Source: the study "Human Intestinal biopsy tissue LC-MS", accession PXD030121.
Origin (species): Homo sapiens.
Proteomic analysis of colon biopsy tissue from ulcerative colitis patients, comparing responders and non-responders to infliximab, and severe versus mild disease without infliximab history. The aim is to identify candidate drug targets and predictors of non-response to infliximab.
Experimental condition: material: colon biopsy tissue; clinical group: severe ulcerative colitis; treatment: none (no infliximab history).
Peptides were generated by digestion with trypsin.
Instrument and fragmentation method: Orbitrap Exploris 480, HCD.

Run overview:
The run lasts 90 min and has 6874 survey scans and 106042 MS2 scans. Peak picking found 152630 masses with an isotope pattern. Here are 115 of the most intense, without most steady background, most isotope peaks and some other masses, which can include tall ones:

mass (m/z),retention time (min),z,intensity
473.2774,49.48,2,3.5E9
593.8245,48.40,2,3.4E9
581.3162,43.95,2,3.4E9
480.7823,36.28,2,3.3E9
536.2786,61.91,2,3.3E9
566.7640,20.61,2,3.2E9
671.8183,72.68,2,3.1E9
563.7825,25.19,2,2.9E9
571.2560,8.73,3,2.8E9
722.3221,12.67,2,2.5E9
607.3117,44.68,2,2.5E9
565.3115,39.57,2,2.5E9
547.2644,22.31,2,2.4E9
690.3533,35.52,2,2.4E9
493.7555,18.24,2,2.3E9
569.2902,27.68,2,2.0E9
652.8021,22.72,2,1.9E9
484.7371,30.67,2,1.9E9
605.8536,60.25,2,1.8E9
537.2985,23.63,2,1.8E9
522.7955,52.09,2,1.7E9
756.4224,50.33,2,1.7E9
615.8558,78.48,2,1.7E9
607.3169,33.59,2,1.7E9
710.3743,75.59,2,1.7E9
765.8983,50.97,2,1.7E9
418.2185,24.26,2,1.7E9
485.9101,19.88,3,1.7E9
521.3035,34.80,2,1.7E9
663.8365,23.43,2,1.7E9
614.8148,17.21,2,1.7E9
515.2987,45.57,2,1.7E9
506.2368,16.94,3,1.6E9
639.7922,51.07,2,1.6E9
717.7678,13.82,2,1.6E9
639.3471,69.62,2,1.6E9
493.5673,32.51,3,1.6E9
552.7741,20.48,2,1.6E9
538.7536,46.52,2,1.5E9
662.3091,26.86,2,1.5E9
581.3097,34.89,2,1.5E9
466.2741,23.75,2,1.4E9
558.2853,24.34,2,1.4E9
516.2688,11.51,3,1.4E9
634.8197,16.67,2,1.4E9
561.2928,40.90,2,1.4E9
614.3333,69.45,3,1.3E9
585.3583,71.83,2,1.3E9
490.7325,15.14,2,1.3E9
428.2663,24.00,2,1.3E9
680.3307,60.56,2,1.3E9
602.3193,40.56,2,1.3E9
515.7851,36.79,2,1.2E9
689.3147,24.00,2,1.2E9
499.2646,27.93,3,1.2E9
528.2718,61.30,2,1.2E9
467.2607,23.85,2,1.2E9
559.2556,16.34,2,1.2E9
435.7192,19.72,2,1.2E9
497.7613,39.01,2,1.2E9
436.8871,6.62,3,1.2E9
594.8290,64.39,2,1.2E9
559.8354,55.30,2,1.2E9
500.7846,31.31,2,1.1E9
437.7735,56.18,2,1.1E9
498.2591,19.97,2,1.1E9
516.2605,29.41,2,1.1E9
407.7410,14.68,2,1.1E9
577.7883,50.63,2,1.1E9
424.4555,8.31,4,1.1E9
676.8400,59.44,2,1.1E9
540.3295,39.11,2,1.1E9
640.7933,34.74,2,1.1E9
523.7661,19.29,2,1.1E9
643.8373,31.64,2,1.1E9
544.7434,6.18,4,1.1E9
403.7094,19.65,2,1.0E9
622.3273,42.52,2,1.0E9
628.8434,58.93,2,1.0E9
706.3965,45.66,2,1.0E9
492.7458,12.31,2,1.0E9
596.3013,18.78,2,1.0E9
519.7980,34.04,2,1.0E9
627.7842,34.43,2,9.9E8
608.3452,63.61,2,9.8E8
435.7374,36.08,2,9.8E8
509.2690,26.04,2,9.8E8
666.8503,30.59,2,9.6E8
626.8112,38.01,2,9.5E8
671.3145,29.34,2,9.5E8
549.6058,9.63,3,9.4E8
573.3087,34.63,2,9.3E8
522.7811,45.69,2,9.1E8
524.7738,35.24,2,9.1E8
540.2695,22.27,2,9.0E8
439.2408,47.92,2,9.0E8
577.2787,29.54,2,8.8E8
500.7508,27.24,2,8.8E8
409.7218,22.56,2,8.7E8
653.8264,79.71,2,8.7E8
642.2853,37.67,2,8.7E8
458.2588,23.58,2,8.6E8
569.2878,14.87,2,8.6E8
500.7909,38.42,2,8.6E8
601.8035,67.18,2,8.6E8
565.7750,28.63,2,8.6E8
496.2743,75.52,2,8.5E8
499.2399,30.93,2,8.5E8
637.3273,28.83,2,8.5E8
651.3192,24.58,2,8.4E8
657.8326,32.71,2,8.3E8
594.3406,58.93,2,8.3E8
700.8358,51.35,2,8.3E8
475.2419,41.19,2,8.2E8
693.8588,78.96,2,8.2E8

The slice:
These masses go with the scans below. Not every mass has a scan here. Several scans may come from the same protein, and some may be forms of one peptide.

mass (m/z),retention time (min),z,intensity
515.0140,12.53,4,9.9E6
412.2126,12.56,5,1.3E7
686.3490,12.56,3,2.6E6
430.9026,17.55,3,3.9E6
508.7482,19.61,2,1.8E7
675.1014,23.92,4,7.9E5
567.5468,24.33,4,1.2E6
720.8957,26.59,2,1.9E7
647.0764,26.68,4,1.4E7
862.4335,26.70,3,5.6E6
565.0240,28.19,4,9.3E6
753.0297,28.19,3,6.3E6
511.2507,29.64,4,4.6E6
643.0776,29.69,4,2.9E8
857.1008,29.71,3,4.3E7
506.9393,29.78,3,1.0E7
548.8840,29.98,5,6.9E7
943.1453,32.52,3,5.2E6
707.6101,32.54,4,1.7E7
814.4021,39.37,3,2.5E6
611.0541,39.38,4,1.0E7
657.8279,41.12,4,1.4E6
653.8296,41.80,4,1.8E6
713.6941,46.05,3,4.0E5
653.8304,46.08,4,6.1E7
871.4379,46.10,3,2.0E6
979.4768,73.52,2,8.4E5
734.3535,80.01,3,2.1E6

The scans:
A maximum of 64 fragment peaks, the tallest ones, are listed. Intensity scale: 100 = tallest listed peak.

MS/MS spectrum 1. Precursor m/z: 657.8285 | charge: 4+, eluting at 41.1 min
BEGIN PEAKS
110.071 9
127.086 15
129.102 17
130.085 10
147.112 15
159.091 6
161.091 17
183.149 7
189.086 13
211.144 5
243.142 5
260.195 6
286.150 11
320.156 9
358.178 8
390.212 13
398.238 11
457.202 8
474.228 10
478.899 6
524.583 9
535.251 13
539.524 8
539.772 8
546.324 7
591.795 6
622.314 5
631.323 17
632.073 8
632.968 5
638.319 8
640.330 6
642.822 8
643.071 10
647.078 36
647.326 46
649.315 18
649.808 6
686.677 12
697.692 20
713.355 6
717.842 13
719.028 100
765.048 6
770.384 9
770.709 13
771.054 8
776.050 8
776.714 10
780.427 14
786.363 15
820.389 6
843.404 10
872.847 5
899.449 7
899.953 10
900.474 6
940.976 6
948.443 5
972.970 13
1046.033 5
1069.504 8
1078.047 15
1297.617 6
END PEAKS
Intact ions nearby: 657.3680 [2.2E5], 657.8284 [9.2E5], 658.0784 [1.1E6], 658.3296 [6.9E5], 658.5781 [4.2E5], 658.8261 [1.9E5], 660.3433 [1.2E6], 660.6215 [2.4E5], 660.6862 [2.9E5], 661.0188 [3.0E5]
Peak identities:
imm H 110.071
y1-18 129.102
y1-17 130.085
y1 147.112
a2 161.091
int(PL-28) 183.149
b2 189.086
int(PL) 211.144
y2 260.195
b5^2 286.150
int(PLM(ox)) 358.178
b4-17 457.202
b4 474.228
y12^3 478.899
y13^3 524.583
y9^2 535.251
y5 546.324
y11^2 649.315
y17^3 686.677
y12^2 717.842
y18^3 719.028
y19^3 776.050
y7 780.427
y13^2 786.363
y15^2 899.449
y15^2 M+1 899.953
y16-64^2 940.976
y16^2 972.970
y18-64^2 1046.033
y9 1069.504
y18^2 1078.047
y11 1297.617
Putative peptide: TSNK(carb)PLM(ox)IIHHLDEC(cam)PHSQALK
Posterior probability: 0.85
Protein: Anterior gradient protein 2 homolog (AGR2, O95994)

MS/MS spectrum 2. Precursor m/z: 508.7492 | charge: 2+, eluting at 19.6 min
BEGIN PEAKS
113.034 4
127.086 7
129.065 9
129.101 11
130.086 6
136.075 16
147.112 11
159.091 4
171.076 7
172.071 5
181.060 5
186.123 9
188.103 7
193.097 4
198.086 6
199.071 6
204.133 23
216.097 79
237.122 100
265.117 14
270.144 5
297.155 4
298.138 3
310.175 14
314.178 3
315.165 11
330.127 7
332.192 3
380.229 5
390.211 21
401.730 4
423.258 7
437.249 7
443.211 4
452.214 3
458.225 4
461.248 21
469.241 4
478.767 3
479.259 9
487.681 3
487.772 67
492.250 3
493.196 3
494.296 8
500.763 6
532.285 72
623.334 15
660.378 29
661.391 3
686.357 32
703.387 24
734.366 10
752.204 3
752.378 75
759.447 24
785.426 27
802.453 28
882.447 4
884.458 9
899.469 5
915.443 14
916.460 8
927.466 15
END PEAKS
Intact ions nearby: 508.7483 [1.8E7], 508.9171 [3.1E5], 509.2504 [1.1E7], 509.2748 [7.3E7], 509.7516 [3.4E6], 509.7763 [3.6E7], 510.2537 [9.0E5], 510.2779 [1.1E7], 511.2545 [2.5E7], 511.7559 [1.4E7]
Peak identities:
y1-18 129.101
y1-17 130.086
imm Y 136.075
y1 147.112
a2 237.122
b2 265.117
y2 310.175
int(EEA) 330.127
y3 423.258
int(EEAL) 443.211
y7^2 458.225
y4 494.296
y5 623.334
y6-18 734.366
y6 752.378
y7 915.443
Putative peptide: TYEEALYK
Posterior probability: 0.99
Protein: Anterior gradient protein 2 homolog (AGR2, O95994)

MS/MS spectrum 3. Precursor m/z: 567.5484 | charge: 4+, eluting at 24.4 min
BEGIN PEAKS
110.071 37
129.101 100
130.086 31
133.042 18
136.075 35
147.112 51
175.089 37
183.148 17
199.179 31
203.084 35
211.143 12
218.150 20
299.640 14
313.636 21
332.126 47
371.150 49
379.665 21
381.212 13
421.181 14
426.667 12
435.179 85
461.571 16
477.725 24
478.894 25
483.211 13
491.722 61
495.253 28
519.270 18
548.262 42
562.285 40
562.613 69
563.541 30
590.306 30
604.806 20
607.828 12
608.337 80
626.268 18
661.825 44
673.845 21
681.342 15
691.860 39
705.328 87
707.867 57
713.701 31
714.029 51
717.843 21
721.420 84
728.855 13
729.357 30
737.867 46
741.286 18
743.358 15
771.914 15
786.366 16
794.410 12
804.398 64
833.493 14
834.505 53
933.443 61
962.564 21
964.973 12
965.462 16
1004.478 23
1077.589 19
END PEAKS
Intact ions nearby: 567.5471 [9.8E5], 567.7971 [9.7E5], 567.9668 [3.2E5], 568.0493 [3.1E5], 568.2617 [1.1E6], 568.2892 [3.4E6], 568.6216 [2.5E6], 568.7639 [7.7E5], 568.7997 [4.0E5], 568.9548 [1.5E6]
Against scan 1, the neutral mass is about 361.12 Da lighter. Shared peaks include that scan's y1, y12^2, y12^3 and y13^2.
Peak identities:
imm H 110.071
y1-18 129.101
y1-17 130.086
imm C(cam) 133.042
y1 147.112
y12^3 478.894
y14^3 562.285
y17^3 681.342
y18^3 713.701
y12^2 717.843
y13^2 786.366
b7 833.493
y16^2 964.973
b17^2 1004.478
Putative peptide: KPLMIIHHLDEC(cam)PHSQALK
Posterior probability: 0.60
Protein: Anterior gradient protein 2 homolog (AGR2, O95994), if the peptide is right

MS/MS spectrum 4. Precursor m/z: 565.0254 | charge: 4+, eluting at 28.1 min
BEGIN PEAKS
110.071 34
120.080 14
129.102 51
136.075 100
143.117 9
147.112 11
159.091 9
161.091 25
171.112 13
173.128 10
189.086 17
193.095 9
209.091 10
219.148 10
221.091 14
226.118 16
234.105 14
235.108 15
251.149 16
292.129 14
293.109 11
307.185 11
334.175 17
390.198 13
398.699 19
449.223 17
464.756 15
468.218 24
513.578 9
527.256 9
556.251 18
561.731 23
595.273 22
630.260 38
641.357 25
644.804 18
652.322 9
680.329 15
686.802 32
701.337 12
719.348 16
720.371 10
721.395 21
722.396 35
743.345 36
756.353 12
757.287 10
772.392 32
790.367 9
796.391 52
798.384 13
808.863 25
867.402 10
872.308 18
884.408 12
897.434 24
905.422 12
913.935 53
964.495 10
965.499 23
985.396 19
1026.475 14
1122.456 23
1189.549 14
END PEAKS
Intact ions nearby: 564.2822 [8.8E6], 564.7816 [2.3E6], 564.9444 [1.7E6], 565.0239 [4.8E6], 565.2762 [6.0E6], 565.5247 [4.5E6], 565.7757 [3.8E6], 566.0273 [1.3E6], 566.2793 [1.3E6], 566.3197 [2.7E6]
Peak identities:
imm H 110.071
a2 161.091
b2 189.086
y2 234.105
y4 468.218
y9^2 561.731
y10^2 630.260
b6 641.357
y16^3 652.322
y11^2 686.802
y18^3 719.348
y12^2 743.345
y6 757.287
b7 772.392
y13^2 808.863
y7 872.308
y15-17^2 905.422
y15^2 913.935
y8 985.396
y9 1122.456
Putative peptide: TSNKPLMIIHHLDEC(cam)PHSQ
Posterior probability: 0.99
Protein: Anterior gradient protein 2 homolog (AGR2, O95994)

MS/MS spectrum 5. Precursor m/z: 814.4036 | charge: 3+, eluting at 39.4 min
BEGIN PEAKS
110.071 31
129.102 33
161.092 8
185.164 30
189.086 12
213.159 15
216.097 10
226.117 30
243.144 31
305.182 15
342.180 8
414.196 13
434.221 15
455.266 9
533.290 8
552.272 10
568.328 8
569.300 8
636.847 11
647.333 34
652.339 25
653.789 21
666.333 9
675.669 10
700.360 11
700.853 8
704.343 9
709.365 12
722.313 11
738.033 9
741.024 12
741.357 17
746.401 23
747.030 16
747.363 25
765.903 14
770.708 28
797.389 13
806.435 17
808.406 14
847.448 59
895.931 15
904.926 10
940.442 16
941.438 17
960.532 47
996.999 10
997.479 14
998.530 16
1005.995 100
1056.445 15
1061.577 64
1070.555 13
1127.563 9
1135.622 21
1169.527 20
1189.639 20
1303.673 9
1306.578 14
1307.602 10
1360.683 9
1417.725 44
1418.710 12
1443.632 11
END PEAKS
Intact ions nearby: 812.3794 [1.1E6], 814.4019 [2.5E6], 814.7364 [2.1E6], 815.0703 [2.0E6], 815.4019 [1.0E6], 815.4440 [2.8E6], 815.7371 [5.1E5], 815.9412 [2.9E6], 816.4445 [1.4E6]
Relative to scan 4, the neutral mass is about 184.12 Da heavier. Recurring here: scan 4's b2. Moved by the same mass, divided by the ion's charge: that scan's y4 to 652.339 (y6 here), y7 to 1056.445 (y9 here), y8 to 1169.527 (y10 here), y9 to 1306.578 (y11 here), y9^2 to 653.789 (y11^2 here).
Peak identities:
imm H 110.071
a2 161.092
b2 189.086
int(PLM) 342.180
b4-17 414.196
int(PLMI) 455.266
b10^2 568.328
b11^2 636.847
y6 652.339
y11^2 653.789
y12^2 722.313
precursor-18^3 808.406
y17-18^2 996.999
y17-17^2 997.479
y17^2 1005.995
y9 1056.445
b10 1135.622
y10 1169.527
y11 1306.578
y12 1443.632
Putative peptide: TSNKPLMIIHHLDEC(cam)PHSQAL
Posterior probability: 0.90
Protein: Anterior gradient protein 2 homolog (AGR2, O95994)

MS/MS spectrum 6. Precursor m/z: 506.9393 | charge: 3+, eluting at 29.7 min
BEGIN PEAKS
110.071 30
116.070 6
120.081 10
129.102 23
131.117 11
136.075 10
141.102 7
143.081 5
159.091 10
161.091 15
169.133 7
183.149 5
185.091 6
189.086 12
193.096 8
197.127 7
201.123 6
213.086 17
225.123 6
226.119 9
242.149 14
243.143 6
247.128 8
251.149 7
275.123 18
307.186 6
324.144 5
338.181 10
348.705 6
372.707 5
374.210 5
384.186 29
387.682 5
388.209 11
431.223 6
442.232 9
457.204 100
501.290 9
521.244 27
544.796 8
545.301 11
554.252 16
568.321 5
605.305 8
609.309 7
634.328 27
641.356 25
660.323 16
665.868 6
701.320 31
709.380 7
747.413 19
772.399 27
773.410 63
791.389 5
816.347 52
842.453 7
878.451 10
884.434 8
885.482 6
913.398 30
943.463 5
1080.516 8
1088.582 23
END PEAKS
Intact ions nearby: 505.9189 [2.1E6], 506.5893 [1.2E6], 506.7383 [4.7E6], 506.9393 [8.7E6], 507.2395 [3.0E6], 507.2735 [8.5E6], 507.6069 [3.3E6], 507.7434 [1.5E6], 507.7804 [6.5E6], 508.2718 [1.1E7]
Relative to scan 4, this peptide measures about 738.28 Da lighter. Shared peaks include that scan's b2, b6 and b7. Shifted by that mass, divided by the ion's charge: that scan's y9 to 384.186 (y3 here), y12^2 to 374.210 (y6^2 here), y15^2 to 544.796 (y9^2 here).
Peak identities:
imm H 110.071
a2 161.091
b2 189.086
y2 247.128
y6^2 374.210
y3 384.186
int(IHH) 388.209
b4 431.223
int(IIHH) 501.290
y4 521.244
y9^2 544.796
b10^2 568.321
y5 634.328
b6 641.356
y11^2 665.868
y12^2 709.380
y6 747.413
b7 772.399
y7 878.451
b8 885.482
y9 1088.582
Putative peptide: TSNKPLMIIHHLD
Posterior probability: 0.99
Protein: Anterior gradient protein 2 homolog (AGR2, O95994)

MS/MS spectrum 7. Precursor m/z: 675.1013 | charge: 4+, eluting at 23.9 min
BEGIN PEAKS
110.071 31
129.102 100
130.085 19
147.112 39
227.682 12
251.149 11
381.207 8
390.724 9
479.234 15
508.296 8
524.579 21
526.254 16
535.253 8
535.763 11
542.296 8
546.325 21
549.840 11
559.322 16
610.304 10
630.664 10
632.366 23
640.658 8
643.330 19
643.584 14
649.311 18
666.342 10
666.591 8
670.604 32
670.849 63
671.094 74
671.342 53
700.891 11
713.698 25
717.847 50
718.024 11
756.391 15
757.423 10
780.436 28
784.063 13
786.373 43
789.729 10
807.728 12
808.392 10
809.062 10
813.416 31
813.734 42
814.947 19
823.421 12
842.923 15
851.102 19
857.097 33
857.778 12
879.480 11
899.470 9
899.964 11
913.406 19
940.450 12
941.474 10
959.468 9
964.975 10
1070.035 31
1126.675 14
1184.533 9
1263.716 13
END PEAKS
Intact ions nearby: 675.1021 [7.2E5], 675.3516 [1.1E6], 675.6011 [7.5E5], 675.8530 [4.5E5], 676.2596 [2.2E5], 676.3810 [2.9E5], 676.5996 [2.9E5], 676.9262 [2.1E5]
Compared with scan 1, this peptide measures about 69.09 Da heavier. Recurring here: scan 1's y1, y5, y7, y9^2, y11^2, y12^2, y13^2 and y13^3.
Peak identities:
imm H 110.071
y1-18 129.102
y1-17 130.085
y1 147.112
int(IH) 251.149
y7^2 390.724
y13^3 524.579
y9-18^2 526.254
y9^2 535.253
b5-17 542.296
y5 546.325
b5 559.322
b11^2 632.366
y11^2 649.311
precursor-18^4 670.604
precursor-17^4 670.849
precursor-17^4 M+1 671.094
precursor-17^4 M+2 671.342
b12^2 700.891
y18^3 713.698
y12^2 717.847
b18^3 718.024
y19^3 756.391
b13^2 757.423
y7 780.436
y13^2 786.373
b20^3 789.729
b21^3 813.416
b14^2 814.947
y21^3 823.421
y14^2 842.923
b22^3 851.102
y22^3 857.097
b15^2 879.480
y15^2 899.470
y8 940.450
y16^2 964.975
y18^2 1070.035
b10 1126.675
y10 1184.533
b11 1263.716
Putative peptide: KTSNKPLMIIHHLDEC(cam)PHSQALK
Posterior probability: 0.99
Protein: Anterior gradient protein 2 homolog (AGR2, O95994)

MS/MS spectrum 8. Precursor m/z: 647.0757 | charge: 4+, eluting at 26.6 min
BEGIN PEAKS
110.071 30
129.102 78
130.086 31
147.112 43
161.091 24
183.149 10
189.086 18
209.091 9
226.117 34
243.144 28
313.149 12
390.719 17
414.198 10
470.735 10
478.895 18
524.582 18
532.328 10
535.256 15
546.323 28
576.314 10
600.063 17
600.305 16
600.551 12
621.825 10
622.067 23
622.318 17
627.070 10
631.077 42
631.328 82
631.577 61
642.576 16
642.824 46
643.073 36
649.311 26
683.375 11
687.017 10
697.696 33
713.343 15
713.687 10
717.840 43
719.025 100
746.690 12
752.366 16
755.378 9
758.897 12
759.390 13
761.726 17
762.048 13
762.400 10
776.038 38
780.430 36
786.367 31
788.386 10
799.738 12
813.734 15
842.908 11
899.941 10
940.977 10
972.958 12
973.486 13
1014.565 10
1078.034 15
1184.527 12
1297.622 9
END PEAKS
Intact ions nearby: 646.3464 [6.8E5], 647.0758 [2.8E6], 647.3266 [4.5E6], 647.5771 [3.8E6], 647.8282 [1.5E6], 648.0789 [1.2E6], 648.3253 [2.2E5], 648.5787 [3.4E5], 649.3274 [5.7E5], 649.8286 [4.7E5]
Compared with scan 1, the neutral mass is about 43.01 Da lighter. Shared peaks include that scan's y11^2, y12^2, y12^3, y13^2, y13^3, y16^2, y18^2 and y18^3. Shifted by that mass, divided by the ion's charge: that scan's y19^3 to 761.726.
Peak identities:
imm H 110.071
y1-18 129.102
y1-17 130.086
y1 147.112
a2 161.091
b2 189.086
int(NK) 243.144
y7^2 390.719
b4-17 414.198
y8^2 470.735
y12^3 478.895
y13^3 524.582
y9^2 535.256
y5 546.323
b10^2 576.314
precursor-64^4 631.077
precursor-64^4 M+1 631.328
precursor-64^4 M+2 631.577
precursor-18^4 642.576
precursor-17^4 642.824
precursor-17^4 M+1 643.073
y11^2 649.311
y6 683.375
y12^2 717.840
y18^3 719.025
b19^3 752.366
b13^2 758.897
y19^3 761.726
b20^3 776.038
y7 780.430
y13^2 786.367
b7 788.386
y20^3 799.738
b21^3 813.734
y14^2 842.908
y16^2 972.958
b9 1014.565
y18^2 1078.034
y10 1184.527
y11 1297.622
Putative peptide: TSNKPLM(ox)IIHHLDEC(cam)PHSQALK
Posterior probability: 0.99
Protein: Anterior gradient protein 2 homolog (AGR2, O95994)

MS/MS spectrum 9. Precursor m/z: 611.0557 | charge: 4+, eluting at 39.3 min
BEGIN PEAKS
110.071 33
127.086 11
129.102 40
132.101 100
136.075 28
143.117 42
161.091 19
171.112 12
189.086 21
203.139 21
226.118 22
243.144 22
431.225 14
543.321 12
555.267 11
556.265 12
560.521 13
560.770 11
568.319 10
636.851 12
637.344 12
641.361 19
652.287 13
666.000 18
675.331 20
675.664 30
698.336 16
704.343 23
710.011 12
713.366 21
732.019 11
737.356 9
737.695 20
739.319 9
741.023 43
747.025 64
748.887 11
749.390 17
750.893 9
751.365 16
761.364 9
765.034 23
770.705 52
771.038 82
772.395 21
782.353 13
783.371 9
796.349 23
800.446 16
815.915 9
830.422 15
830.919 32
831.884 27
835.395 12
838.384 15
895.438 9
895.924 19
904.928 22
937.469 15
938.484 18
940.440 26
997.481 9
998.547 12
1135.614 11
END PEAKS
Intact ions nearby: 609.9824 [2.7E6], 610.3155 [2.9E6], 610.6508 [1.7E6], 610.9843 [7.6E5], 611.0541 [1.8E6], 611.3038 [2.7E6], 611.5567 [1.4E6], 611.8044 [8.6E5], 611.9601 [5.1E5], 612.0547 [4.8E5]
The same neutral mass as scan 5, in a different charge state and at about the same time. Shared peaks include that scan's b2, b10, b10^2 and b11^2.
Peak identities:
imm H 110.071
y1 132.101
a2 161.091
b2 189.086
y2 203.139
b4 431.225
b10^2 568.319
b11^2 636.851
b6 641.361
b17^3 675.331
b17^3 M+1 675.664
b18^3 704.343
b19^3 747.025
b13^2 750.893
b20^3 770.705
b20^3 M+1 771.038
b7 772.395
y14^2 835.395
b15^2 895.438
y17-17^2 997.481
b10 1135.614
Putative peptide: TSNKPLMIIHHLDEC(cam)PHSQAL
Posterior probability: 0.99
Protein: Anterior gradient protein 2 homolog (AGR2, O95994)

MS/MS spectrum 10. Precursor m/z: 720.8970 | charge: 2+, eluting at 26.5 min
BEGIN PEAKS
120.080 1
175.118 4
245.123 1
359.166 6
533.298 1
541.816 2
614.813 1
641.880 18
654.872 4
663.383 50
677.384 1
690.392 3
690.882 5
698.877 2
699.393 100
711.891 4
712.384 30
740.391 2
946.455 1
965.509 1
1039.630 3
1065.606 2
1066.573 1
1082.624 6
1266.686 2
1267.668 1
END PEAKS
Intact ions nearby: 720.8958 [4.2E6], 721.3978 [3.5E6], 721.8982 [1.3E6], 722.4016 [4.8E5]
Peak identities:
y1 175.118
y2-17 245.123
b3 359.166
y9-17^2 533.298
y9^2 541.816
y11-17^2 654.872
y11^2 663.383
precursor-18^2 711.891
precursor-17^2 712.384
b8 965.509
y9-17 1065.606
y9 1082.624
Putative peptide: DSRPK(carb)LPQTLSR
Posterior probability: 0.90
Protein: Anterior gradient protein 2 homolog (AGR2, O95994)

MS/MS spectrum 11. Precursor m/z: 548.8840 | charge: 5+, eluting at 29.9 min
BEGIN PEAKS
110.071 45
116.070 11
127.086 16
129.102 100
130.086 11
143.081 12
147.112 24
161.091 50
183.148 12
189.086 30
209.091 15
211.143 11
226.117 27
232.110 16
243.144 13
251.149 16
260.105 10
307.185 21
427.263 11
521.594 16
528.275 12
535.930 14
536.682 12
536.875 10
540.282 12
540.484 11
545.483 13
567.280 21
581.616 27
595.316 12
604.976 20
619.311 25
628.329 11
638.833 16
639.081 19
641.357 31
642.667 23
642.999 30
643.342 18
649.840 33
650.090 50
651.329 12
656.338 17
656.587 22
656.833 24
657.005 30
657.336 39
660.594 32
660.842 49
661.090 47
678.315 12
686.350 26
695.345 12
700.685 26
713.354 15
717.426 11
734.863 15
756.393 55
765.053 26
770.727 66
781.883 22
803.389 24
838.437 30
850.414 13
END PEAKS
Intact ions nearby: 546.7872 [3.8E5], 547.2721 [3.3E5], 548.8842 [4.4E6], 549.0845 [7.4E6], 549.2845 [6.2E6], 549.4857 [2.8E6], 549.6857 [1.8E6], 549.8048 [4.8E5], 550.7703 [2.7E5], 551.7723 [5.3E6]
Compared with scan 4, this peptide measures about 483.31 Da heavier. The peaks in common include that scan's b2 and b6. Moved by the same mass, divided by the ion's charge: scan 4's y2 to 717.426 (y6 here), y9^2 to 803.389 (y13^2 here).
Peak identities:
imm H 110.071
y1-18 129.102
y1-17 130.086
y1 147.112
a2 161.091
b2 189.086
y5-17^2 307.185
b5 528.275
y13^3 535.930
precursor-17^5 545.483
y14^3 581.616
y15^3 619.311
b11-17^2 628.329
b6 641.357
y16^3 657.005
y16^3 M+1 657.336
y11^2 678.315
y17^3 700.685
y6 717.426
y12^2 734.863
y19^3 770.727
y13^2 803.389
Putative peptide: TSNKPLMIIHHLDEC(cam)PHSQALK(carb)K
Posterior probability: 0.75
Protein: Anterior gradient protein 2 homolog (AGR2, O95994), if the peptide is right

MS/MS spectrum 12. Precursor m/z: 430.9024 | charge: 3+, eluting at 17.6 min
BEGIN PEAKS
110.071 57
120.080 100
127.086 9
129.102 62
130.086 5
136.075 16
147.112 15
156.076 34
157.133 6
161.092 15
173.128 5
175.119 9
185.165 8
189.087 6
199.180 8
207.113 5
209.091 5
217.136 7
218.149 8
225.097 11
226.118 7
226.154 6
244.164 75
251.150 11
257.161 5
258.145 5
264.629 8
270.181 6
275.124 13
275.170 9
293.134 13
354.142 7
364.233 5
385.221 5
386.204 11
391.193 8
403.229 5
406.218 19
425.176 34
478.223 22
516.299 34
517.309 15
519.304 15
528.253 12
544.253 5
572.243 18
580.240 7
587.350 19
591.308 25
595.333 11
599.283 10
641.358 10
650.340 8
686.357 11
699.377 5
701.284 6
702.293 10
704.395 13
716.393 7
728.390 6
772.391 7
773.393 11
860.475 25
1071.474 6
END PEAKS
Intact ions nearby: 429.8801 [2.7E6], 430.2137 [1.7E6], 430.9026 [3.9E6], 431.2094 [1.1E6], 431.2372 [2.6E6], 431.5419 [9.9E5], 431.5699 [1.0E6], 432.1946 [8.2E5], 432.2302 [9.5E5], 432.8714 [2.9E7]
Against scan 6, this peptide measures about 228.11 Da lighter. Shared peaks include scan 6's b2, b6 and b7. Moved by the same mass: that scan's y3 to 156.076 (y1 here), y4 to 293.134 (y2 here), y5 to 406.218 (y3 here), y6 to 519.304 (y4 here), y7 to 650.340 (y5 here).
Peak identities:
imm H 110.071
y1 156.076
a2 161.092
b2 189.087
b4-18^2 207.113
y2-18 275.124
y2 293.134
int(IIH) 364.233
y3 406.218
y4 519.304
y10^2 595.333
b6 641.358
y5 650.340
b7 772.391
y7 860.475
Putative peptide: TSNKPLMIIHH
Posterior probability: 0.99
Protein: Anterior gradient protein 2 homolog (AGR2, O95994)

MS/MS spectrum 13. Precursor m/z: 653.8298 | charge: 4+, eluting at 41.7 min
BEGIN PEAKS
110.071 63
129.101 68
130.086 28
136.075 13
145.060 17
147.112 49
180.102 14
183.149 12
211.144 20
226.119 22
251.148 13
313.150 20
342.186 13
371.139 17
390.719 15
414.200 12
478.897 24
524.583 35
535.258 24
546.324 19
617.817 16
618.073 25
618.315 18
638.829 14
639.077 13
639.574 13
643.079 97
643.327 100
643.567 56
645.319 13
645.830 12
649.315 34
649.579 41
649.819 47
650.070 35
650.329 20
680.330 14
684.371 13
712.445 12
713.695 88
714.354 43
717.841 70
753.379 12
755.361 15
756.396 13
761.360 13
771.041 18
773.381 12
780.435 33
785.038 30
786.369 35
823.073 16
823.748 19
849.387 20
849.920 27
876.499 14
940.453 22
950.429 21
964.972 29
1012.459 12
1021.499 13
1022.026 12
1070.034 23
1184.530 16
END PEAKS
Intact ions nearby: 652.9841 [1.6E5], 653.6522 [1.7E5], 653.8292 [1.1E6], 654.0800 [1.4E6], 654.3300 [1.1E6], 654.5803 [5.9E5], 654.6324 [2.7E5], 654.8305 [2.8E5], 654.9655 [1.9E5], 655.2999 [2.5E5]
Against scan 1, the neutral mass is about 15.99 Da lighter. Recurring here: scan 1's y5, y7, y9^2, y11^2, y12^2, y12^3, y13^2 and y13^3. Shifted by that mass, divided by the ion's charge: scan 1's y16^2 to 964.972, y18^2 to 1070.034, y18^3 to 713.695.
Peak identities:
imm H 110.071
y1-18 129.101
y1-17 130.086
y1 147.112
int(PL-28) 183.149
int(PL) 211.144
int(IH) 251.148
int(PLM) 342.186
y7^2 390.719
y12^3 478.897
y13^3 524.583
y9^2 535.258
y5 546.324
y11^2 649.315
precursor-17^4 649.579
y11^2 M+1 649.819
b6 684.371
y18^3 713.695
y12^2 717.841
b19^3 761.360
y7 780.435
b20^3 785.038
y13^2 786.369
y8 940.453
y16^2 964.972
y17^2 1021.499
y18^2 1070.034
y10 1184.530
Putative peptide: TSNK(carb)PLMIIHHLDEC(cam)PHSQALK
Posterior probability: 0.75
Lower-ranked matches: (carb)-TSNKPLMIIHHLDEC(cam)PHSQALK (confidence 0.10)
Protein: Anterior gradient protein 2 homolog (AGR2, O95994)

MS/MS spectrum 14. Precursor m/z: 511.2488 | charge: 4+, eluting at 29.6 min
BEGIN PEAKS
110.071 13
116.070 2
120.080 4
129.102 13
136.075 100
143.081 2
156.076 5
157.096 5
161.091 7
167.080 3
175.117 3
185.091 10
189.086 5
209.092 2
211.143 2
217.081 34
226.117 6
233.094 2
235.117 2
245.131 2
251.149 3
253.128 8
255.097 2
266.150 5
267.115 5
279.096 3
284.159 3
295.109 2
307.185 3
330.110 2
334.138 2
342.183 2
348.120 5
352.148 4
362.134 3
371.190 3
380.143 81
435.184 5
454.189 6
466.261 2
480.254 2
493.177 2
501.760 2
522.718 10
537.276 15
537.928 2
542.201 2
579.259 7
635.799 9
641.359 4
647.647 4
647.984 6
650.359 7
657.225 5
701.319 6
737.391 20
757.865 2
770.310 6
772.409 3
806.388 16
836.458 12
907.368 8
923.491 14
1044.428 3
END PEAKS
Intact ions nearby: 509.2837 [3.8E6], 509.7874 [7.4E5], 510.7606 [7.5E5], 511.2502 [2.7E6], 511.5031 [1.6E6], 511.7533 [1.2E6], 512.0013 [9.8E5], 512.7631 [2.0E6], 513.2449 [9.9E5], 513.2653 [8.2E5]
Compared with scan 4, this peptide measures about 215.11 Da lighter. Recurring here: that scan's b2 and b6. Moved by the same mass, divided by the ion's charge: scan 4's y9 to 907.368 (y7 here), y9^2 to 454.189 (y7^2 here), y10^2 to 522.718 (y8^2 here), y11^2 to 579.259 (y9^2 here), y12^2 to 635.799 (y10^2 here).
Peak identities:
imm H 110.071
y1 156.076
a2 161.091
b2 189.086
y2-18 235.117
y2 253.128
int(PLM) 342.183
y7^2 454.189
y8^2 522.718
y13^3 537.928
y4 542.201
y9^2 579.259
y10^2 635.799
b6 641.359
y16^3 647.647
y16^3 M+1 647.984
y5 657.225
y11^2 701.319
y12^2 757.865
y6 770.310
y13^2 806.388
y7 907.368
y8 1044.428
Putative peptide: TSNKPLMIIHHLDEC(cam)PH
Posterior probability: 0.90
Protein: Anterior gradient protein 2 homolog (AGR2, O95994)

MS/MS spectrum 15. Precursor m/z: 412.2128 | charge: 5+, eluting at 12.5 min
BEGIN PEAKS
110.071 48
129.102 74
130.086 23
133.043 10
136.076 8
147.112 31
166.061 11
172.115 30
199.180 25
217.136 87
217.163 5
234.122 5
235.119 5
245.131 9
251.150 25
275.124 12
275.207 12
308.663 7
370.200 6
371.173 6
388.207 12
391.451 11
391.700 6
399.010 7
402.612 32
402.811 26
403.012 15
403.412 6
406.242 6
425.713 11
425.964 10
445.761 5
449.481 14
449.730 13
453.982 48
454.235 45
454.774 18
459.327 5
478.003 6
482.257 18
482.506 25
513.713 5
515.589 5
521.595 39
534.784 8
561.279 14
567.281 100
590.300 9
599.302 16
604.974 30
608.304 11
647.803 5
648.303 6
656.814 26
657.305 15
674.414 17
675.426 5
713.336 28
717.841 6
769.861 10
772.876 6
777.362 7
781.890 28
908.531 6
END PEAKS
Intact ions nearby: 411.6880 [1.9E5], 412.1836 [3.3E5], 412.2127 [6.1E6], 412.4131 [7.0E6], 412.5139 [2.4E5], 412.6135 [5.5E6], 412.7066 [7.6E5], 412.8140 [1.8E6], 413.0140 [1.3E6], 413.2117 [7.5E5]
Peak identities:
imm H 110.071
y1-18 129.102
y1-17 130.086
imm C(cam) 133.043
y1 147.112
a2 217.136
int(PH) 235.119
b2 245.131
int(IH) 251.150
int(HH) 275.124
y2 275.207
int(IHH) 388.207
y7^2 406.242
y8-18^2 445.761
y4 459.327
y13^3 521.595
y9^2 534.784
y14^3 567.281
y10-18^2 590.300
y10^2 599.302
y15^3 604.974
y11-17^2 648.303
y11^2 656.814
y6 674.414
y13-18^2 772.876
y13^2 781.890
y8 908.531
Putative peptide: MIIHHLDEC(cam)PHSQALKK
Posterior probability: 0.99
Protein: Anterior gradient protein 2 homolog (AGR2, O95994)

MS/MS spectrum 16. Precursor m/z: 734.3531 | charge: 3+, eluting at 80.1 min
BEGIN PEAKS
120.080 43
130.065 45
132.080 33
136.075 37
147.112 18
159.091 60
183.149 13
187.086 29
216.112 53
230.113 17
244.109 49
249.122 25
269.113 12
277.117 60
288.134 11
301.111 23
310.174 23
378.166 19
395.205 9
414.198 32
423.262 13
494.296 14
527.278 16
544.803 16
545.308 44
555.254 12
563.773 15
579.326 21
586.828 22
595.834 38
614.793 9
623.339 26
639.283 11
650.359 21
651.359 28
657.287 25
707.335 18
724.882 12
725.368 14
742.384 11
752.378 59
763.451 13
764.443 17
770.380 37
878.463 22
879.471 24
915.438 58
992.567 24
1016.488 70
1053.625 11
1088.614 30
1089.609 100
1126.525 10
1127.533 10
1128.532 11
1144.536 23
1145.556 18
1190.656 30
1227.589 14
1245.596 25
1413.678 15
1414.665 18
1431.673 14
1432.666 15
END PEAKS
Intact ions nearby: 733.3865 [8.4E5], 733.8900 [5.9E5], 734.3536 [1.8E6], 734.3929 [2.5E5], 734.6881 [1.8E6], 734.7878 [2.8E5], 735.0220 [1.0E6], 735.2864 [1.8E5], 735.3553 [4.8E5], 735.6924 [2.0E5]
Relative to scan 2, the neutral mass is about 1184.55 Da heavier. Recurring here: that scan's y1, y2, y3, y4, y5, y6 and y7.
Peak identities:
imm Y 136.075
y1 147.112
imm W 159.091
a2 216.112
int(TQ) 230.113
b2 244.109
int(WT) 288.134
int(GDQ) 301.111
y2 310.174
int(GDQL) 414.198
y3 423.262
y4 494.296
y9-18^2 563.773
y10-17^2 614.793
y5 623.339
b6-18 639.283
b6 657.287
y11-18^2 707.335
a7 742.384
y6 752.378
b7 770.380
y7 915.438
y8 1016.488
y9-18 1126.525
y9-17 1127.533
y9-17 M+1 1128.532
y9 1144.536
y10-18 1227.589
y10 1245.596
y11-18 1413.678
y11-17 1414.665
y11 1431.673
b12-17 1432.666
Putative peptide: GWGDQLIWTQTYEEALYK
Posterior probability: 0.99
Protein: Anterior gradient protein 2 homolog (AGR2, O95994)

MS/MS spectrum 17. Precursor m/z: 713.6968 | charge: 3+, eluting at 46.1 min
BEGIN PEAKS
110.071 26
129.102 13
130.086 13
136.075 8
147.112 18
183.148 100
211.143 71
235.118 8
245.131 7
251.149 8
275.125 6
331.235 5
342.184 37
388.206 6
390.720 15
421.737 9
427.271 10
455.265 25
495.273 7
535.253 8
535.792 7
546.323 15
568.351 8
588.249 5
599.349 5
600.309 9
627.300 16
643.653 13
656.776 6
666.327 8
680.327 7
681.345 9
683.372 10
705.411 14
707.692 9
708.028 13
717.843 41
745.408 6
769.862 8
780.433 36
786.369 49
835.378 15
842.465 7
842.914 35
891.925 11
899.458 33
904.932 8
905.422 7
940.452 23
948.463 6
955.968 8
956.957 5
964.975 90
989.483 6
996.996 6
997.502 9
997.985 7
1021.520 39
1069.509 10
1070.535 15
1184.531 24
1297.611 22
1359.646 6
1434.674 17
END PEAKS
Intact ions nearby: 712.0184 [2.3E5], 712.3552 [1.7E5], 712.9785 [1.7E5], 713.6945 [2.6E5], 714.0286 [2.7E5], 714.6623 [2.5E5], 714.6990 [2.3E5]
Against scan 7, the neutral mass is about 558.31 Da lighter. Recurring here: that scan's y8, y9^2, y10, y12^2, y13^2, y14^2, y15^2 and y16^2. Shifted by that mass, divided by the ion's charge: scan 7's b11 to 705.411 (b6 here), b12^2 to 421.737 (b7^2 here), b14^2 to 535.792 (b9^2 here).
Peak identities:
imm H 110.071
y1-18 129.102
y1-17 130.086
y1 147.112
a2 183.148
b2 211.143
int(PH) 235.118
int(LM) 245.131
int(IH) 251.149
int(HH) 275.125
y3 331.235
b3 342.184
int(IHH) 388.206
y7^2 390.720
b7^2 421.737
a4 427.271
b4 455.265
int(MIIH) 495.273
y9^2 535.253
b9^2 535.792
y5 546.323
b5 568.351
b10^2 600.309
y16^3 643.653
b11^2 680.327
y17^3 681.345
y6 683.372
b6 705.411
precursor-18^3 707.692
precursor-17^3 708.028
y12^2 717.843
y7 780.433
y13^2 786.369
b7 842.465
y14^2 842.914
y15^2 899.458
b15^2 904.932
y8 940.452
y16-18^2 955.968
y16^2 964.975
b17^2 996.996
b17^2 M+1 997.502
y17^2 1021.520
y9 1069.509
y10 1184.531
y11 1297.611
b11 1359.646
y12 1434.674
Putative peptide: PLMIIHHLDEC(cam)PHSQALK
Posterior probability: 0.99
Protein: Anterior gradient protein 2 homolog (AGR2, O95994)

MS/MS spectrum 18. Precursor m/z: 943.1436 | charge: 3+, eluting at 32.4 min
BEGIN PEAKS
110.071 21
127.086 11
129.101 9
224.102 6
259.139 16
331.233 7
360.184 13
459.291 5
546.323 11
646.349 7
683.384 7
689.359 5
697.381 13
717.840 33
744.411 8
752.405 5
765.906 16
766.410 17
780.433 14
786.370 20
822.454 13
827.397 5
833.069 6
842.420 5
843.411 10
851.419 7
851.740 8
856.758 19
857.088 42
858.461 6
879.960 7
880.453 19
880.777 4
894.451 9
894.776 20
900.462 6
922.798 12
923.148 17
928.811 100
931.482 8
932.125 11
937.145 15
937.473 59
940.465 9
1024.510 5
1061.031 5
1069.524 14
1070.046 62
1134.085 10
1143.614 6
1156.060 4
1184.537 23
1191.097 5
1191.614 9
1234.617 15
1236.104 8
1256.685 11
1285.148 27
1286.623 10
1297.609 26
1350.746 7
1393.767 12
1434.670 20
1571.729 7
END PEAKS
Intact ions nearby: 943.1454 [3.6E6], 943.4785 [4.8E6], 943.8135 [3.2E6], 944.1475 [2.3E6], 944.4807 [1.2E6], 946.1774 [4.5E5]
Compared with scan 7, the neutral mass is about 130.03 Da heavier. Recurring here: that scan's y5, y7, y8, y10, y12^2, y13^2 and y18^2. Shifted by that mass, divided by the ion's charge: that scan's b5 to 689.359 (b6 here), b10 to 1256.685 (b11 here), b11 to 1393.767 (b12 here), b11^2 to 697.381 (b12^2 here), b12^2 to 765.906 (b13^2 here).
Peak identities:
imm H 110.071
y1-18 129.101
b2 259.139
y3 331.233
b3 360.184
y4 459.291
y5 546.323
y6 683.384
b6 689.359
b12^2 697.381
y12^2 717.840
b13^2 765.906
b13^2 M+1 766.410
y7 780.433
y13^2 786.370
b14^2 822.454
b15^2 879.960
precursor-18^3 937.145
precursor-17^3 937.473
y8 940.465
b17^2 1024.510
y18-18^2 1061.031
y18^2 1070.046
y19^2 1134.085
b10 1143.614
y10 1184.537
y20^2 1191.097
y21^2 1234.617
b11 1256.685
y22^2 1285.148
y11 1297.609
b12 1393.767
y12 1434.670
y13 1571.729
Putative peptide: SK(carb)TSNKPLMIIHHLDEC(cam)PHSQALK
Posterior probability: 0.90
Protein: Anterior gradient protein 2 homolog (AGR2, O95994)

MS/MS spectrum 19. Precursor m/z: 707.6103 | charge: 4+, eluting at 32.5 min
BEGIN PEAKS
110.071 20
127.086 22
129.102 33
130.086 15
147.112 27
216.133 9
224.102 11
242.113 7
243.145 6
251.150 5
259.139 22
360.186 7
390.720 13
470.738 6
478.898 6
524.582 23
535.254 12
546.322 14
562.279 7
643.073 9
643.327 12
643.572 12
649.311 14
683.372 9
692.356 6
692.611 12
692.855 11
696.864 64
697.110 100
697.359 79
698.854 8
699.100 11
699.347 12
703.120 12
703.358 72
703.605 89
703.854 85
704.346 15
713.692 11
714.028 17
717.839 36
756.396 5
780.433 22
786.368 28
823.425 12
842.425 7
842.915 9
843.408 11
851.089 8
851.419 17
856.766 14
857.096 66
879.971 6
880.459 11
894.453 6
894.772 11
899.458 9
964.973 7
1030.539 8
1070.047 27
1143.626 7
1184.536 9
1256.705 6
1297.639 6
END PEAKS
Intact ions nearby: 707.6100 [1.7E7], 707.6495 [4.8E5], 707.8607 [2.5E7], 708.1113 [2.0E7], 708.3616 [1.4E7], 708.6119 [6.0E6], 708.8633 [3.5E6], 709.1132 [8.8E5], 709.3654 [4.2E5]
The same neutral mass as scan 18, in a different charge state and at about the same time. The peaks in common include scan 18's b15^2, y5, y6, y7, y10, y12^2, y13^2 and y18^2.
Peak identities:
imm H 110.071
y1-18 129.102
y1-17 130.086
y1 147.112
b2-17 242.113
int(NK) 243.145
int(IH) 251.150
b2 259.139
b3 360.186
y7^2 390.720
y8^2 470.738
y12^3 478.898
y13^3 524.582
y9^2 535.254
y5 546.322
y14^3 562.279
y11^2 649.311
y6 683.372
precursor-18^4 703.120
precursor-17^4 703.358
precursor-17^4 M+1 703.605
precursor-17^4 M+2 703.854
y18^3 713.692
y18^3 M+1 714.028
y12^2 717.839
y19^3 756.396
y7 780.433
y13^2 786.368
y21^3 823.425
y14^2 842.915
b22^3 856.766
y22^3 857.096
b15^2 879.971
b23^3 894.453
y15^2 899.458
y16^2 964.973
b9 1030.539
y18^2 1070.047
b10 1143.626
y10 1184.536
b11 1256.705
y11 1297.639
Putative peptide: SK(carb)TSNKPLMIIHHLDEC(cam)PHSQALK
Posterior probability: 0.90
Protein: Anterior gradient protein 2 homolog (AGR2, O95994)

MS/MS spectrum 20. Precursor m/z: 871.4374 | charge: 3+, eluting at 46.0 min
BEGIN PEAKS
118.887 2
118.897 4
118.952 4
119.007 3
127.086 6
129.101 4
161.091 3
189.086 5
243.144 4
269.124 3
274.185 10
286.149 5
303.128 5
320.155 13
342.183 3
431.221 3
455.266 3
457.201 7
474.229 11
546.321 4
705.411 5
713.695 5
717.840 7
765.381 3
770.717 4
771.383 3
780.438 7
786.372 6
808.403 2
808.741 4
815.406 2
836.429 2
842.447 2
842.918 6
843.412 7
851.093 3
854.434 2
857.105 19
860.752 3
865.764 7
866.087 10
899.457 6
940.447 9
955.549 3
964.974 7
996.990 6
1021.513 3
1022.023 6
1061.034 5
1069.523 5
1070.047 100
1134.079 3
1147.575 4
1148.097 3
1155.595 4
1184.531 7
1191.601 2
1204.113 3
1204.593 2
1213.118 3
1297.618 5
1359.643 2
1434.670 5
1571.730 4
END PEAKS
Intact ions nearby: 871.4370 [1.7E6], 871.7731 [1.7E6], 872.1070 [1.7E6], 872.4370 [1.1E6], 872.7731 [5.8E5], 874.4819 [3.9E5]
Against scan 1, the neutral mass is about 15.99 Da lighter. The peaks in common include scan 1's b5^2, y5, y7, y9, y11, y12^2, y13^2 and y15^2. Shifted by that mass, divided by the ion's charge: scan 1's y16^2 to 964.974, y18^2 to 1070.047.
Peak identities:
y1-18 129.101
a2 161.091
b2 189.086
b5^2 286.149
b3 303.128
int(PLM) 342.183
int(PLMI) 455.266
b4-17 457.201
b4 474.229
y5 546.321
int(PLMIIH) 705.411
y12^2 717.840
y7 780.438
y13^2 786.372
y20^3 808.741
b7 815.406
y14^2 842.918
y14^2 M+1 843.412
precursor-17^3 865.764
y15^2 899.457
y16^2 964.974
y17^2 1021.513
y17^2 M+1 1022.023
y18-18^2 1061.034
y9 1069.523
y18^2 1070.047
y19^2 1155.595
y10 1184.531
y20-17^2 1204.113
y11 1297.618
y12 1434.670
y13 1571.730
Putative peptide: TSNK(carb)PLMIIHHLDEC(cam)PHSQALK
Posterior probability: 0.90
Protein: Anterior gradient protein 2 homolog (AGR2, O95994)

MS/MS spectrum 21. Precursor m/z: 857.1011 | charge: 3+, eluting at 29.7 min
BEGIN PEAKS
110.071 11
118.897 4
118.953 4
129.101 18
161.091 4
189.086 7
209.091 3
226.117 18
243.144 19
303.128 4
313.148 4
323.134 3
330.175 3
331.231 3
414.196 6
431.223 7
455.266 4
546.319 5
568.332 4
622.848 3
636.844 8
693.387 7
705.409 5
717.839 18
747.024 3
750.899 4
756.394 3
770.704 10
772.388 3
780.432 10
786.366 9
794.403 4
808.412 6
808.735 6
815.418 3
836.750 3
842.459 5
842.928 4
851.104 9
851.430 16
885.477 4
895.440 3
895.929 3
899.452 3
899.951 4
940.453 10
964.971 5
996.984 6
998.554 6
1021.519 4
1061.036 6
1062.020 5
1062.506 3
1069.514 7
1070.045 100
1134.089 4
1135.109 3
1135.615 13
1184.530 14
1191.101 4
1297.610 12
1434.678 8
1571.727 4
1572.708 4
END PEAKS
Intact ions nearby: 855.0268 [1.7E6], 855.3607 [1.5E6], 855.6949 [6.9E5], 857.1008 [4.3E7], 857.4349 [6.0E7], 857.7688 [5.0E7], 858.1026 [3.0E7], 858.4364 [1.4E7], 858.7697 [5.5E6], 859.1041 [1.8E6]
Relative to scan 8, this peptide measures about 15.99 Da lighter. Recurring here: scan 8's b2, y5, y7, y10, y11, y12^2 and y13^2. Shifted by that mass, divided by the ion's charge: scan 8's b7 to 772.388, b9 to 998.554, b13^2 to 750.899, y16^2 to 964.971, y18^2 to 1070.045.
Peak identities:
imm H 110.071
y1-18 129.101
a2 161.091
b2 189.086
int(NK) 243.144
b3 303.128
int(SNK) 330.175
y3 331.231
b4-17 414.196
b4 431.223
int(PLMI) 455.266
y5 546.319
b11^2 636.844
b12^2 693.387
int(PLMIIH) 705.409
y12^2 717.839
b13^2 750.899
y19^3 756.394
b7 772.388
y7 780.432
y13^2 786.366
y20^3 794.403
b14^2 815.418
precursor-18^3 851.104
precursor-17^3 851.430
b8 885.477
b15^2 895.440
y15^2 899.452
y15^2 M+1 899.951
y8 940.453
y16^2 964.971
b9 998.554
y17^2 1021.519
y18-18^2 1061.036
y9 1069.514
y18^2 1070.045
y19^2 1134.089
b10 1135.615
y10 1184.530
y20^2 1191.101
y11 1297.610
y12 1434.678
y13 1571.727
Putative peptide: TSNKPLMIIHHLDEC(cam)PHSQALK
Posterior probability: 0.99
Protein: Anterior gradient protein 2 homolog (AGR2, O95994)

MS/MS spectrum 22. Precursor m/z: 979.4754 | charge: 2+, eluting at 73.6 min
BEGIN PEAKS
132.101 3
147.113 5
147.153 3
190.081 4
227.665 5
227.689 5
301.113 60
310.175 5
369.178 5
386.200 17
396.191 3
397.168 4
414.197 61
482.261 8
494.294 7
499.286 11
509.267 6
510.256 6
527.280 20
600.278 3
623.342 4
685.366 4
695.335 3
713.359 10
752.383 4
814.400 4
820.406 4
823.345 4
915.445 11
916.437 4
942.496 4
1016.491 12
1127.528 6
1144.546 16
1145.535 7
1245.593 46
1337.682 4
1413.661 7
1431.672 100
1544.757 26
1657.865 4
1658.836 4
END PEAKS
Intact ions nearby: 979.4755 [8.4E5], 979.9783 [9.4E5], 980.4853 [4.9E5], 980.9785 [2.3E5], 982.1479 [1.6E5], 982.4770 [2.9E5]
Relative to scan 16, this peptide measures about 243.10 Da lighter. Shared peaks include scan 16's y4, y5, y6, y7, y8, y9, y10 and y11. Moved by the same mass: scan 16's b6 to 414.197 (b4 here), b7 to 527.280 (b5 here).
Peak identities:
y1 147.113
b3 301.113
y2 310.175
a4 386.200
b4-18 396.191
b4-17 397.168
b4 414.197
y4 494.294
a5 499.286
b5-18 509.267
b5-17 510.256
b5 527.280
y5 623.342
a6 685.366
b6 713.359
y6 752.383
b7 814.400
y7 915.445
y8 1016.491
y9-17 1127.528
y9 1144.546
y10 1245.593
y11-18 1413.661
y11 1431.672
y12 1544.757
Putative peptide: GDQLIWTQTYEEALYK
Posterior probability: 0.99
Protein: Anterior gradient protein 2 homolog (AGR2, O95994)

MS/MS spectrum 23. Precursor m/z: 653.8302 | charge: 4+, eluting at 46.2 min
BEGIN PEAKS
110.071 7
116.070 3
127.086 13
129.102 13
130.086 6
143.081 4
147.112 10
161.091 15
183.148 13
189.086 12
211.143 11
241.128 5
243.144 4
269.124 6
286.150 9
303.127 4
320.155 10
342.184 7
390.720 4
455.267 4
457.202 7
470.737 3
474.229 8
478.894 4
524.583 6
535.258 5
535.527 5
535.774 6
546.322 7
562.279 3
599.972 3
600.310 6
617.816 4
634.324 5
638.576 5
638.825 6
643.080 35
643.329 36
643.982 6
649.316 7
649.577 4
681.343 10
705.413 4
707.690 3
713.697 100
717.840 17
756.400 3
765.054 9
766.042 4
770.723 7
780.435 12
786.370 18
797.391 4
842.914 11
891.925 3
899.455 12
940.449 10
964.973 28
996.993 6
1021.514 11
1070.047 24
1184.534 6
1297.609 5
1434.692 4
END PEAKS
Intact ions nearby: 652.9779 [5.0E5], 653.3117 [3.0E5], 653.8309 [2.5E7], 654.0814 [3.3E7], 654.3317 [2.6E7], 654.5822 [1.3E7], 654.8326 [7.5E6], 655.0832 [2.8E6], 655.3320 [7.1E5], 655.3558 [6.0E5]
The same neutral mass as scan 20, at another charge and at about the same time. Shared peaks include scan 20's y12, y12^2, y13^2, y14^2, y15^2, y16^2, y17^2 and y18^2.
Peak identities:
imm H 110.071
y1-18 129.102
y1-17 130.086
y1 147.112
a2 161.091
int(PL-28) 183.148
b2 189.086
int(PL) 211.143
int(NK(carb)) 286.150
b3 303.127
int(PLM) 342.184
y7^2 390.720
int(PLMI) 455.267
b4-17 457.202
y8^2 470.737
b4 474.229
y12^3 478.894
y13^3 524.583
y9^2 535.258
y5 546.322
y14^3 562.279
y15^3 599.972
y15^3 M+1 600.310
b16^3 643.982
y11^2 649.316
precursor-17^4 649.577
y17^3 681.343
int(PLMIIH) 705.413
y18^3 713.697
y12^2 717.840
y19^3 770.723
y7 780.435
y13^2 786.370
b7-18 797.391
y14^2 842.914
y15^2 899.455
y16^2 964.973
y17^2 1021.514
y18^2 1070.047
y10 1184.534
y11 1297.609
y12 1434.692
Putative peptide: TSNK(carb)PLMIIHHLDEC(cam)PHSQALK
Posterior probability: 0.90
Protein: Anterior gradient protein 2 homolog (AGR2, O95994)

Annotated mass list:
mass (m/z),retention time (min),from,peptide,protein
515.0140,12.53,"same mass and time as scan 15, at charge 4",MIIHHLDEC(cam)PHSQALKK,AGR2
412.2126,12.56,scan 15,MIIHHLDEC(cam)PHSQALKK,AGR2
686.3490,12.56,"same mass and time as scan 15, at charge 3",MIIHHLDEC(cam)PHSQALKK,AGR2
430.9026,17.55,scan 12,TSNKPLMIIHH,AGR2
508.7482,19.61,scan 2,TYEEALYK,AGR2
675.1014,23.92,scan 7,KTSNKPLMIIHHLDEC(cam)PHSQALK,AGR2
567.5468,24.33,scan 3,KPLMIIHHLDEC(cam)PHSQALK (uncertain),"AGR2, if the peptide is right"
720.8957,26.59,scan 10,DSRPK(carb)LPQTLSR,AGR2
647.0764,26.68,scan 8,TSNKPLM(ox)IIHHLDEC(cam)PHSQALK,AGR2
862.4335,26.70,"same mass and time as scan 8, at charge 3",TSNKPLM(ox)IIHHLDEC(cam)PHSQALK,AGR2
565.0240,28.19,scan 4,TSNKPLMIIHHLDEC(cam)PHSQ,AGR2
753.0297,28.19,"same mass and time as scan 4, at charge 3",TSNKPLMIIHHLDEC(cam)PHSQ,AGR2
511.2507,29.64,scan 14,TSNKPLMIIHHLDEC(cam)PH,AGR2
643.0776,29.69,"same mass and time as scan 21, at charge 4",TSNKPLMIIHHLDEC(cam)PHSQALK,AGR2
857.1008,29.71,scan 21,TSNKPLMIIHHLDEC(cam)PHSQALK,AGR2
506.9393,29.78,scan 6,TSNKPLMIIHHLD,AGR2
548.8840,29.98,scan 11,TSNKPLMIIHHLDEC(cam)PHSQALK(carb)K (uncertain),"AGR2, if the peptide is right"
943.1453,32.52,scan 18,SK(carb)TSNKPLMIIHHLDEC(cam)PHSQALK,AGR2
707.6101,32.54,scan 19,SK(carb)TSNKPLMIIHHLDEC(cam)PHSQALK,AGR2
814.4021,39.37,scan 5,TSNKPLMIIHHLDEC(cam)PHSQAL,AGR2
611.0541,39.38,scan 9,TSNKPLMIIHHLDEC(cam)PHSQAL,AGR2
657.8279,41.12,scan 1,TSNK(carb)PLM(ox)IIHHLDEC(cam)PHSQALK,AGR2
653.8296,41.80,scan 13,TSNK(carb)PLMIIHHLDEC(cam)PHSQALK (site uncertain),AGR2
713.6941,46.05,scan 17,PLMIIHHLDEC(cam)PHSQALK,AGR2
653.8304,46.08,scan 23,TSNK(carb)PLMIIHHLDEC(cam)PHSQALK,AGR2
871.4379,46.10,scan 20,TSNK(carb)PLMIIHHLDEC(cam)PHSQALK,AGR2
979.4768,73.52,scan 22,GDQLIWTQTYEEALYK,AGR2
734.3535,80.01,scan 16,GWGDQLIWTQTYEEALYK,AGR2

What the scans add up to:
- Scans 1, 2, 4, 5, 6, 7, 8, 9, 10, 12, 13, 14, 15, 16, 17, 18, 19, 20, 21, 22 and 23: 14 peptides of Anterior gradient protein 2 homolog (AGR2, O95994). These scans cover residues 35-89 of its 175 residues. Scans 3 and 11 may belong here too.